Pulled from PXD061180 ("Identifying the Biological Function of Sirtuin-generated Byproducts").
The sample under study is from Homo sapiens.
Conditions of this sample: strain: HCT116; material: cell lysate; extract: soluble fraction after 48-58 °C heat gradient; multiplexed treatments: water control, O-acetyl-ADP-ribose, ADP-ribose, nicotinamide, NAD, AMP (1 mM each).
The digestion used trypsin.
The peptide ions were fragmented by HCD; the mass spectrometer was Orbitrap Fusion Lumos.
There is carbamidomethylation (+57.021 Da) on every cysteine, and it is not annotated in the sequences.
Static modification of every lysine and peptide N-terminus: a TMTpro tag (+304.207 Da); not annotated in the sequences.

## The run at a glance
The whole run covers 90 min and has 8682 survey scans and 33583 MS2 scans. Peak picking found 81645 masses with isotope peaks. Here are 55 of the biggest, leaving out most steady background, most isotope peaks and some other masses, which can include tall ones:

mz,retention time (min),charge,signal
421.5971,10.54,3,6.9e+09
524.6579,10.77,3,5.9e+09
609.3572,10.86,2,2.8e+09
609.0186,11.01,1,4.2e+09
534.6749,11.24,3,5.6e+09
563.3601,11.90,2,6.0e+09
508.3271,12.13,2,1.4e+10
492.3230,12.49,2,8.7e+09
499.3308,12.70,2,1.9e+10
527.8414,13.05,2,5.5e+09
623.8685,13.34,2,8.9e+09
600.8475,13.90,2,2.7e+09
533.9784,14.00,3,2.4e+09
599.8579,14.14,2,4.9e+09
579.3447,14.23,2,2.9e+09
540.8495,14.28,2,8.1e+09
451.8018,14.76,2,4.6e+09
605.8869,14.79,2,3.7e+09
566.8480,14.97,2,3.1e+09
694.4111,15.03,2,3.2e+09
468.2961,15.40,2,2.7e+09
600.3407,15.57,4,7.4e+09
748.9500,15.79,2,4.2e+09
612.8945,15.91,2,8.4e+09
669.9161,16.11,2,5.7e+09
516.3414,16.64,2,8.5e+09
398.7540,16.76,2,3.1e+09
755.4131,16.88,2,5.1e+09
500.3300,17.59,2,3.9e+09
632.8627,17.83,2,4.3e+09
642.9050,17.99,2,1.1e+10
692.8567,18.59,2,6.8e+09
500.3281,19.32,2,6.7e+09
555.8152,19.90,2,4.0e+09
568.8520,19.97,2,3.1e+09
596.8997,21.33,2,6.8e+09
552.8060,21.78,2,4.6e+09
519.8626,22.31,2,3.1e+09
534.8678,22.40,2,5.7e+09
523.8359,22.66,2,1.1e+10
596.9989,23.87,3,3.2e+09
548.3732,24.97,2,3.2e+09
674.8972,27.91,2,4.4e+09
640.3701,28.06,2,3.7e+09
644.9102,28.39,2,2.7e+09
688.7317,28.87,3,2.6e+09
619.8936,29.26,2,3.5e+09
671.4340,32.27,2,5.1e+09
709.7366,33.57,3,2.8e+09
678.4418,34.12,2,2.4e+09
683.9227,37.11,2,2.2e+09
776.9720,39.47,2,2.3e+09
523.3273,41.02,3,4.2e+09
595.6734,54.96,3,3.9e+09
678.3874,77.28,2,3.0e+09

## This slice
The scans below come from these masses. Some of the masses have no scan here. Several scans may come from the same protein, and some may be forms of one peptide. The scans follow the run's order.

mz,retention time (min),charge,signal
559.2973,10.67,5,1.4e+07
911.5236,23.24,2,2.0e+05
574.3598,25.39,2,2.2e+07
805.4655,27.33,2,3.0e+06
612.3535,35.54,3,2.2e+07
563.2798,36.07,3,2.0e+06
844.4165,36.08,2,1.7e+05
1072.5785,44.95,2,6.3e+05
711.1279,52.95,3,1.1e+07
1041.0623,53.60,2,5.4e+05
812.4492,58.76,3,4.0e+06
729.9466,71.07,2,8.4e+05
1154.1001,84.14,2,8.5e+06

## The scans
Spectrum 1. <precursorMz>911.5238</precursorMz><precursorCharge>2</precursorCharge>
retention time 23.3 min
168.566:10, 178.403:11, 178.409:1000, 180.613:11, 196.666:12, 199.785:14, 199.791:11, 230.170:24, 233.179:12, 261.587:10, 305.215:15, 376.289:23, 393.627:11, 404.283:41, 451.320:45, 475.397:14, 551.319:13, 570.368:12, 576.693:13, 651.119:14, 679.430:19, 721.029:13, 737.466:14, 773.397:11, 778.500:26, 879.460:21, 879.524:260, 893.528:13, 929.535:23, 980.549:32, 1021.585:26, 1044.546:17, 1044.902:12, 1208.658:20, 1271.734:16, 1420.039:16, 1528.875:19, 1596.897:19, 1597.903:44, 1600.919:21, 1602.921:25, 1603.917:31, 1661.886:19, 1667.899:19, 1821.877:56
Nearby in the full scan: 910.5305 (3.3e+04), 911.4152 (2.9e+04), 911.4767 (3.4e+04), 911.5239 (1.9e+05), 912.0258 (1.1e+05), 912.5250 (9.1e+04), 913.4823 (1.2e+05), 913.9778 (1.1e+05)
Top candidate: VM(+15.99)HLQDVEVK
ID confidence: strong
Close rivals: none
Labelled peaks: [(305.215, "tag ion"), (376.289, "a1"), (404.283, "b1"), (451.320, "y1"), (551.319, "b2"), (679.430, "y3"), (737.466, "b4-CH4SO"), (778.500, "y4"), (879.524, "prec-CH4SO²⁺"), (893.528, "y5"), (980.549, "b6-CH4SO"), (1021.585, "y6"), (1044.546, "b6"), (1208.658, "b8-CH4SO"), (1271.734, "y8")]

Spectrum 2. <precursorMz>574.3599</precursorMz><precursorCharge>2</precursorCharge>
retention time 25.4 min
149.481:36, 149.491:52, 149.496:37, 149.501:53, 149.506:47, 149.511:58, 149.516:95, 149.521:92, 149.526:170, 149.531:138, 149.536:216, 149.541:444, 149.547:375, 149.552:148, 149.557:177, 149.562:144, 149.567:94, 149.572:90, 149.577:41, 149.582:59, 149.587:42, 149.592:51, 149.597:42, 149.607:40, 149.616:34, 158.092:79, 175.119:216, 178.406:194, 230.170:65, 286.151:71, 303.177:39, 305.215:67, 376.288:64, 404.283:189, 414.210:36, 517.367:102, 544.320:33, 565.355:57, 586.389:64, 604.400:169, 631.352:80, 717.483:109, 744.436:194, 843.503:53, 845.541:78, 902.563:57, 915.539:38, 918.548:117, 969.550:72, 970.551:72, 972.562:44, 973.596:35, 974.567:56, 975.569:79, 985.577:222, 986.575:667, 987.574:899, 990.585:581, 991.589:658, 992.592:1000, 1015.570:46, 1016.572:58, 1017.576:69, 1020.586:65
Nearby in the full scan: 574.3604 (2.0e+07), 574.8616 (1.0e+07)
Top candidate: VISLQGAR
ID confidence: very strong
Close rivals: none
Labelled peaks: [(158.092, "y1-NH3"), (175.119, "y1"), (286.151, "y3-NH3"), (303.177, "y3"), (305.215, "tag ion"), (376.288, "a1"), (404.283, "b1"), (414.210, "y4-NH3"), (517.367, "b2"), (544.320, "y5"), (565.355, "prec-H2O²⁺"), (586.389, "b3-H2O"), (604.400, "b3"), (631.352, "y6"), (717.483, "b4"), (744.436, "y7"), (845.541, "b5"), (902.563, "b6"), (973.596, "b7")]

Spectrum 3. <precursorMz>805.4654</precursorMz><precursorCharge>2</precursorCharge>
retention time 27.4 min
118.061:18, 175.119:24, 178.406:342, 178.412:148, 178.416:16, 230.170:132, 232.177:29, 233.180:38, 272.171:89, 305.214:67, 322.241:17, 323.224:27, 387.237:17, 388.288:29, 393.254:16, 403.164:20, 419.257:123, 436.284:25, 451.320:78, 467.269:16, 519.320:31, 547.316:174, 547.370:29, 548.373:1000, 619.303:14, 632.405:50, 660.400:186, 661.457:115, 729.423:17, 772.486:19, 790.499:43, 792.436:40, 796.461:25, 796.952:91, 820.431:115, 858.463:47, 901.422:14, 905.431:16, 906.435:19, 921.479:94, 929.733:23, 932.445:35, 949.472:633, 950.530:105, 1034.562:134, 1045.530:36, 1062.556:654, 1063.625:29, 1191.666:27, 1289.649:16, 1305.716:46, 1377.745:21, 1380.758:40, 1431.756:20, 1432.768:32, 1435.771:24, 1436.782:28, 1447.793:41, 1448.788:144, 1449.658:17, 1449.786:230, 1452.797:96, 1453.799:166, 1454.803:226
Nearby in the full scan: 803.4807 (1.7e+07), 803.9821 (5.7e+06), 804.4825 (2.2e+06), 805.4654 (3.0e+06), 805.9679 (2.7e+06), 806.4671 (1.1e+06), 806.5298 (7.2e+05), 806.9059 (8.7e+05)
Top candidate: NQLCEIPK
ID confidence: very strong
Close rivals: none
Labelled peaks: [(305.214, "tag ion"), (387.237, "y4-NH3²⁺"), (403.164, "int(LCE)"), (419.257, "b1"), (451.320, "y1"), (519.320, "a2"), (547.316, "b2"), (548.373, "y2"), (632.405, "a3"), (660.400, "b3"), (661.457, "y3"), (772.486, "y4-H2O"), (790.499, "y4"), (792.436, "a4"), (796.461, "prec-H2O²⁺"), (796.952, "prec-NH3²⁺"), (820.431, "b4"), (921.479, "a5"), (932.445, "b5-NH3"), (949.472, "b5"), (950.530, "y5"), (1034.562, "a6"), (1045.530, "b6-NH3"), (1062.556, "b6"), (1191.666, "y7")]

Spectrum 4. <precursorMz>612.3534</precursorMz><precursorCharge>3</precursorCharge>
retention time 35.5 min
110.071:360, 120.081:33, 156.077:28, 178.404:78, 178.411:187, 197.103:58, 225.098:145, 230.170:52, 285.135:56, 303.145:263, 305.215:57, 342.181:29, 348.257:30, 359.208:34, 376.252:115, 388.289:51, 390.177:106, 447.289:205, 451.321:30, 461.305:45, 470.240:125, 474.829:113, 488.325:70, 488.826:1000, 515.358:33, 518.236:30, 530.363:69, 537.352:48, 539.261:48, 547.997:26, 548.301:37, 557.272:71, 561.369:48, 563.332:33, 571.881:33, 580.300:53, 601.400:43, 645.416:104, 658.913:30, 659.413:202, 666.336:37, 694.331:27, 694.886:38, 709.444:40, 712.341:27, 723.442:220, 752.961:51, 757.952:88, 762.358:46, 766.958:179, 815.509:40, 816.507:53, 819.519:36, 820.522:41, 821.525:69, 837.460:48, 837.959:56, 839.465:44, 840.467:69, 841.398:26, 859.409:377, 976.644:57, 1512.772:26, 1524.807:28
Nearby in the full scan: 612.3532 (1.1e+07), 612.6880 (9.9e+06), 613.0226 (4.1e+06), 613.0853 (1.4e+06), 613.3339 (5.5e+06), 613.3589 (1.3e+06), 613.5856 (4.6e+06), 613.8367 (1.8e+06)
Top candidate: AAPKPPFQSHF
ID confidence: very strong
Close rivals: none
Labelled peaks: [(110.071, "imm. H"), (120.081, "imm. F"), (197.103, "int(SH-CO)"), (225.098, "int(SH)"), (285.135, "y2-H2O"), (303.145, "y2"), (305.215, "tag ion"), (342.181, "int(PPF)"), (348.257, "a1"), (376.252, "b1"), (390.177, "y3"), (447.289, "b2"), (470.240, "int(PPFQ)"), (488.826, "b4²⁺"), (518.236, "y4"), (530.363, "int(PK)"), (537.352, "b5²⁺"), (557.272, "int(PPFQS)"), (601.400, "int(APK)"), (659.413, "b7²⁺"), (694.331, "int(PPFQSH)"), (694.886, "y9²⁺"), (723.442, "b8²⁺"), (757.952, "b9-H2O²⁺"), (762.358, "y6"), (766.958, "b9²⁺"), (841.398, "y7-H2O"), (859.409, "y7"), (976.644, "b4")]

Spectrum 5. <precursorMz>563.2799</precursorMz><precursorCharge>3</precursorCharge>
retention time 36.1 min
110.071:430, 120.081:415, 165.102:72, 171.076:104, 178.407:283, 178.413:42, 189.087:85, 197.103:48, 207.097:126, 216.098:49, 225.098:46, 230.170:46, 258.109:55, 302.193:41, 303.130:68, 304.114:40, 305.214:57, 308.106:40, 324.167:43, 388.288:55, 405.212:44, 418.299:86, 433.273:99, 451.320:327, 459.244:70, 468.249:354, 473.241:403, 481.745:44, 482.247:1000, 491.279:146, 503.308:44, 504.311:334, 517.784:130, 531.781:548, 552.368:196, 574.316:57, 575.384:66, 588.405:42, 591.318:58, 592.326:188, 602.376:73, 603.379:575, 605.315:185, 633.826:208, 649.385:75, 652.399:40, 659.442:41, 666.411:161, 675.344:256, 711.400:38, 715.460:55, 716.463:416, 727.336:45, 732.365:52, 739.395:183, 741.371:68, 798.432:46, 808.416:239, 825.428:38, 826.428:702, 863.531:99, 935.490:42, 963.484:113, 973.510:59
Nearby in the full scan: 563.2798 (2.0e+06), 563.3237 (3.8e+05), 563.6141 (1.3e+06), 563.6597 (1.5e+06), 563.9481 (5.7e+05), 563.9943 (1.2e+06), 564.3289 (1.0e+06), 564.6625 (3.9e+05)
Top candidate: GETFSHVFGTNTS
ID confidence: very strong
Close rivals: none
Labelled peaks: [(110.071, "imm. H"), (120.081, "imm. F"), (189.087, "y2-H2O"), (197.103, "int(SH-CO)"), (207.097, "y2"), (216.098, "int(TN)"), (225.098, "int(SH)"), (303.130, "y3-H2O"), (304.114, "y3-NH3"), (305.214, "tag ion"), (324.167, "int(SHV)"), (405.212, "int(VFGT)"), (473.241, "b6-H2O²⁺"), (482.247, "b6²⁺"), (491.279, "b2"), (531.781, "b7²⁺"), (574.316, "b3-H2O"), (592.326, "b3"), (605.315, "b8²⁺"), (633.826, "b9²⁺"), (675.344, "b10-H2O²⁺"), (711.400, "a4"), (732.365, "b11-H2O²⁺"), (739.395, "b4"), (741.371, "b11²⁺"), (798.432, "a5"), (808.416, "b5-H2O"), (826.428, "b5"), (935.490, "a6"), (963.484, "b6")]

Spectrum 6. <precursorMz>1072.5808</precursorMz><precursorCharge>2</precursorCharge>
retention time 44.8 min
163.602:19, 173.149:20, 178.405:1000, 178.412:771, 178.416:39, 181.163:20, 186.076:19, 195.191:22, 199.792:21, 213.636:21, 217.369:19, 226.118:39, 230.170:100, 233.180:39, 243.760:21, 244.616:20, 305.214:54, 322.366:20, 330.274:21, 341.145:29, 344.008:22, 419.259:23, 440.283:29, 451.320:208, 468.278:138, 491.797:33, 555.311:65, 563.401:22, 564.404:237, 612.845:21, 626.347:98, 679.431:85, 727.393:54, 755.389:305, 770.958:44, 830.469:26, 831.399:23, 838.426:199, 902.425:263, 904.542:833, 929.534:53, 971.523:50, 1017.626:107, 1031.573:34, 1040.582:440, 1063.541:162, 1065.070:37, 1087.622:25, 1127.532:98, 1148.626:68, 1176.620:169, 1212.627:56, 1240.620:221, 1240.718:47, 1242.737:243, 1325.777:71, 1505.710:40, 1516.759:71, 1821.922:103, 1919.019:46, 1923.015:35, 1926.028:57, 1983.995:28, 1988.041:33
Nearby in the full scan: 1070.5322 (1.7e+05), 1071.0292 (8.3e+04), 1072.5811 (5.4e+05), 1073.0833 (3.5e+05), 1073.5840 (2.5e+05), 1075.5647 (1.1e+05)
Top candidate: YSAEM(+15.99)PQLPQDLK
ID confidence: very strong
Close rivals: none
Labelled peaks: [(305.214, "tag ion"), (341.145, "int(PQD)"), (440.283, "a1"), (451.320, "y1"), (468.278, "b1"), (555.311, "b2"), (564.404, "y2"), (626.347, "b3"), (679.431, "y3"), (727.393, "a4"), (755.389, "b4"), (838.426, "b5-CH4SO"), (902.425, "b5"), (904.542, "y5"), (1017.626, "y6"), (1040.582, "prec-CH4SO²⁺"), (1063.541, "b7-CH4SO"), (1127.532, "b7"), (1176.620, "b8-CH4SO"), (1212.627, "a8"), (1240.620, "b8"), (1242.737, "y8"), (1325.777, "y9-CH4SO"), (1516.759, "b11-CH4SO")]

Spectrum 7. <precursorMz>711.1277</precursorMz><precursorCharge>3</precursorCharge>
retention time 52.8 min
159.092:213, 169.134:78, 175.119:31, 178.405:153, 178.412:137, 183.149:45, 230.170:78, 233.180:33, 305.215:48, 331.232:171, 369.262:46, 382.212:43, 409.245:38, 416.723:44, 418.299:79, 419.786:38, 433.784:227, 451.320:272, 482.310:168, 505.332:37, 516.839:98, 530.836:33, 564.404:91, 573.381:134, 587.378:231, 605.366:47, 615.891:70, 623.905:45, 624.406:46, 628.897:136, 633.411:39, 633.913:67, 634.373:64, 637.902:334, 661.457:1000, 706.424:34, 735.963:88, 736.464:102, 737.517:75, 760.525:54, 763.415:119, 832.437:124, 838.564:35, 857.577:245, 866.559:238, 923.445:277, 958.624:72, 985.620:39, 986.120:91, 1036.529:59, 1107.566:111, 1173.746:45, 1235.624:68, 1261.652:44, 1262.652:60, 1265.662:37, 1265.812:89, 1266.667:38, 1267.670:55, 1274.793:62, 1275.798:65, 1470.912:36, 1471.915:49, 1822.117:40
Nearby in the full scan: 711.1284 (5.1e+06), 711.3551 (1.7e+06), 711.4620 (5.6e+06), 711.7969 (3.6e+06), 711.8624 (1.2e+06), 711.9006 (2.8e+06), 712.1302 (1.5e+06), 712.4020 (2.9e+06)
Top candidate: KEPPLTPVPLK
ID confidence: very strong
Close rivals: none
Labelled peaks: [(305.215, "tag ion"), (331.232, "y3²⁺"), (369.262, "b1²⁺"), (409.245, "int(PPLT)"), (433.784, "b2²⁺"), (451.320, "y1"), (482.310, "b3²⁺"), (530.836, "b4²⁺"), (564.404, "y2"), (587.378, "b5²⁺"), (605.366, "int(PPLTPV)"), (624.406, "y9-H2O²⁺"), (628.897, "b6-H2O²⁺"), (633.411, "y9²⁺"), (637.902, "b6²⁺"), (661.457, "y3"), (735.963, "b8²⁺"), (736.464, "b8²⁺+i"), (737.517, "b1"), (760.525, "y4"), (838.564, "a2"), (857.577, "y5"), (866.559, "b2"), (958.624, "y6"), (1173.746, "b5"), (1265.812, "y9"), (1274.793, "b6"), (1275.798, "b6+i"), (1470.912, "b8"), (1471.915, "b8+i")]

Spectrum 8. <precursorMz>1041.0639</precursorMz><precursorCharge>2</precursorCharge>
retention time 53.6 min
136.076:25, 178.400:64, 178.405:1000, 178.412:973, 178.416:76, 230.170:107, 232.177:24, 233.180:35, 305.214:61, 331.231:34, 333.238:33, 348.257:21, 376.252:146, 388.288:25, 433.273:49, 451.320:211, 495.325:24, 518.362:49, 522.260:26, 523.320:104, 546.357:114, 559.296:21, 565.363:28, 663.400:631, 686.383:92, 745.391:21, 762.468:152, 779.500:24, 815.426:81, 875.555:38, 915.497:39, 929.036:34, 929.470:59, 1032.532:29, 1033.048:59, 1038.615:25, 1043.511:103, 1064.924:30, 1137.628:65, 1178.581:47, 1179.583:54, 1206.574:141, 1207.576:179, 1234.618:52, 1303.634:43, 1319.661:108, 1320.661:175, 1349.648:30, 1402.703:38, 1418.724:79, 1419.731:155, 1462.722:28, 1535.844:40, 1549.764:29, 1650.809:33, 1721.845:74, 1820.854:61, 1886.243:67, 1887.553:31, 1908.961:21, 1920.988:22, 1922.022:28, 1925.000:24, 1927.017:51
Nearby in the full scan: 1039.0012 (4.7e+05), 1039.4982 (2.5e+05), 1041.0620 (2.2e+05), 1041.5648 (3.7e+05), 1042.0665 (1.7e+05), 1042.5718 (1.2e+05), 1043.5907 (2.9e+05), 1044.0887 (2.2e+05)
Top candidate: AFYENNYIVPDK
ID confidence: very strong
Close rivals: none
Labelled peaks: [(136.076, "imm. Y"), (305.214, "tag ion"), (348.257, "a1"), (376.252, "b1"), (451.320, "y1"), (495.325, "a2"), (523.320, "b2"), (663.400, "y3"), (686.383, "b3"), (762.468, "y4"), (815.426, "b4"), (875.555, "y5"), (929.470, "b5"), (1038.615, "y6"), (1043.511, "b6"), (1178.581, "a7"), (1179.583, "a7+i"), (1206.574, "b7"), (1207.576, "b7+i"), (1319.661, "b8"), (1320.661, "b8+i"), (1418.724, "b9")]

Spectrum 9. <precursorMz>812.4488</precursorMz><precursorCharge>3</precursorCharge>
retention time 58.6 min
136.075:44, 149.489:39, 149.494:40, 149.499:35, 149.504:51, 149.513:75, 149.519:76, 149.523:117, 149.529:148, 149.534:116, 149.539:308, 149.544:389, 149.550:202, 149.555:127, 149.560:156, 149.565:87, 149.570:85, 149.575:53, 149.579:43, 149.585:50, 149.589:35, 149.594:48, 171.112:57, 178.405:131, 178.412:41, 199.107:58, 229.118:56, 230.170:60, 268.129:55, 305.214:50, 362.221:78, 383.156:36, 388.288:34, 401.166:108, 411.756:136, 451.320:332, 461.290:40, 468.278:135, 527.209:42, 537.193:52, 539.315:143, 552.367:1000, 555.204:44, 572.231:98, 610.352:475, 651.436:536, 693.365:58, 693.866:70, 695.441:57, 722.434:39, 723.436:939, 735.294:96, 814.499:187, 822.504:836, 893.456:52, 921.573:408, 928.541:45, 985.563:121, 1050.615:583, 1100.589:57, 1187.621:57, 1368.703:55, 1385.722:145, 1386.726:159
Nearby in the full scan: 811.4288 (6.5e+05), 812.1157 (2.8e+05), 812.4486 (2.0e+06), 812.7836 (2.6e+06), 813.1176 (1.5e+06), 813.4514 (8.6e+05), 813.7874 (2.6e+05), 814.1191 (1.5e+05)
Top candidate: YAALVVEPTSDGNYVTK
ID confidence: very strong
Close rivals: none
Labelled peaks: [(136.075, "imm. Y"), (171.112, "int(PT-CO)"), (199.107, "int(PT)"), (229.118, "int(VE)"), (305.214, "tag ion"), (401.166, "int(PTSD)"), (451.320, "y1"), (468.278, "b1"), (539.315, "b2"), (552.367, "y2"), (572.231, "int(PTSDGN)"), (610.352, "b3"), (651.436, "y3"), (693.365, "y10²⁺"), (693.866, "y10²⁺+i"), (695.441, "a4"), (723.436, "b4"), (814.499, "y4"), (822.504, "b5"), (921.573, "b6"), (928.541, "y5"), (985.563, "y6"), (1050.615, "b7"), (1100.589, "y7"), (1187.621, "y8"), (1368.703, "y10-NH3"), (1385.722, "y10"), (1386.726, "y10+i")]

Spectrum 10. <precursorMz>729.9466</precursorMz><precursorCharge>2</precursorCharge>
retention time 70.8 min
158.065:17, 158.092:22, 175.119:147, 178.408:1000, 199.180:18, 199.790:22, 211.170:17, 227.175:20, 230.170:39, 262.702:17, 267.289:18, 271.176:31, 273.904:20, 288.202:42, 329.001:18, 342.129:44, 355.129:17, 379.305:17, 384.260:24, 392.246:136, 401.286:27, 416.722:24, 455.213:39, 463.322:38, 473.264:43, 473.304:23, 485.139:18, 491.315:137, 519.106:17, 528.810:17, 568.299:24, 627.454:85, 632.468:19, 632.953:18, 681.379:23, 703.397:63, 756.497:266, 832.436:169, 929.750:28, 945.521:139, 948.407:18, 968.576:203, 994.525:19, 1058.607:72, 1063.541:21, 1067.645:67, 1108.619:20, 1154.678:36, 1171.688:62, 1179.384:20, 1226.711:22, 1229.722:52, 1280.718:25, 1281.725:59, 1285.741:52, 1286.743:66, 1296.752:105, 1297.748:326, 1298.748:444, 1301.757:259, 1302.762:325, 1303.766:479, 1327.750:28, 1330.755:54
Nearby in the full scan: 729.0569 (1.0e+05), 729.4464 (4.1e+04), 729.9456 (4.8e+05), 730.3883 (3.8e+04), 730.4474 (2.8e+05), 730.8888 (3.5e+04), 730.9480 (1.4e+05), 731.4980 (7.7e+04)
Top candidate: SVPDEIILLR
ID confidence: very strong
Close rivals: none
Labelled peaks: [(158.092, "y1-NH3"), (175.119, "y1"), (271.176, "y2-NH3"), (288.202, "y2"), (342.129, "int(PDE)"), (384.260, "y3-NH3"), (392.246, "b1"), (401.286, "y3"), (455.213, "int(PDEI)"), (463.322, "a2"), (473.304, "b2-H2O"), (491.315, "b2"), (568.299, "int(PDEII)"), (627.454, "y5"), (681.379, "int(PDEIIL)"), (703.397, "b4"), (756.497, "y6"), (832.436, "b5"), (945.521, "b6"), (968.576, "y8"), (1058.607, "b7"), (1067.645, "y9"), (1171.688, "b8")]

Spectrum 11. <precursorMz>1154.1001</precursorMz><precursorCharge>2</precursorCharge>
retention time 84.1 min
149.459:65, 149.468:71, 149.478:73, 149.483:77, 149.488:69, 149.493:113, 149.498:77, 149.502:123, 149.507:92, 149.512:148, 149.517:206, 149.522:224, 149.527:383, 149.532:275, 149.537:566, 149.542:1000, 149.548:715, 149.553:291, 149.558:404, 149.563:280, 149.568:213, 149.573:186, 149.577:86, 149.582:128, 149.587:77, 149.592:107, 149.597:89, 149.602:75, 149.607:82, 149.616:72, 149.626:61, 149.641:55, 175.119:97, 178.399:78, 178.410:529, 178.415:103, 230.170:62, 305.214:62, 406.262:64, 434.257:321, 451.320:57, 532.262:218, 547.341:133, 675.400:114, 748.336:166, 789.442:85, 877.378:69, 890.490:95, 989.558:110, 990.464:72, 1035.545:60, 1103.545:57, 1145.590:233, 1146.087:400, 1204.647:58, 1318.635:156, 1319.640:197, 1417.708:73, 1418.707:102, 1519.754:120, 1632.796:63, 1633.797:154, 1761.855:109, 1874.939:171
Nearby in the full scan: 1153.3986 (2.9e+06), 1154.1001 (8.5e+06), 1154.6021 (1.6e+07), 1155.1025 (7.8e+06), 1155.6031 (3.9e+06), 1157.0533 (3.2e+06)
Top candidate: ELQNTVSQLLESEGWNR
ID confidence: very strong
Close rivals: none
Labelled peaks: [(175.119, "y1"), (305.214, "tag ion"), (406.262, "a1"), (434.257, "b1"), (532.262, "y4"), (547.341, "b2"), (675.400, "b3"), (748.336, "y6"), (789.442, "b4"), (877.378, "y7"), (890.490, "b5"), (989.558, "b6"), (990.464, "y8"), (1103.545, "y9"), (1145.590, "prec-NH3²⁺"), (1146.087, "prec-NH3²⁺+i"), (1204.647, "b8"), (1318.635, "y11"), (1319.640, "y11+i"), (1417.708, "y12"), (1418.707, "y12+i"), (1632.796, "y14")]

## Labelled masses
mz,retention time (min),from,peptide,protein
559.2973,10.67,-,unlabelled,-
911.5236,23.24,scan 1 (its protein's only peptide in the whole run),VM(+15.99)HLQDVEVK,TRIM4 (rests on one peptide)
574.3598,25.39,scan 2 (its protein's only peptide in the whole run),VISLQGAR,COLGALT1 (rests on one peptide)
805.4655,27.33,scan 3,NQLCEIPK,LRRC40
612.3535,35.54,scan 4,AAPKPPFQSHF,POLA1
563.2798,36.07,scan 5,GETFSHVFGTNTS,POLA1
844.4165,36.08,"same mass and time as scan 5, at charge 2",GETFSHVFGTNTS,POLA1
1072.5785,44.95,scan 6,YSAEM(+15.99)PQLPQDLK,POLA1
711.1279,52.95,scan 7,KEPPLTPVPLK,POLA1
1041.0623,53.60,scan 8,AFYENNYIVPDK,POLA1
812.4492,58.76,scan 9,YAALVVEPTSDGNYVTK,POLA1
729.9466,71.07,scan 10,SVPDEIILLR,LRRC40
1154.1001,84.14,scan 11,ELQNTVSQLLESEGWNR,TRMT10C

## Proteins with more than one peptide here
- Scans 3 and 10: 2 peptides of Leucine-rich repeat-containing protein 40 (LRRC40, Q9H9A6). These scans cover residues 303-312 and 435-442 of its 602 residues.
- Scans 4, 5, 6, 7, 8 and 9: 6 peptides of DNA polymerase alpha catalytic subunit (POLA1, P09884). These scans cover residues 214-224, 457-482, 573-583, 795-806 and 1055-1071 of its 1462 residues.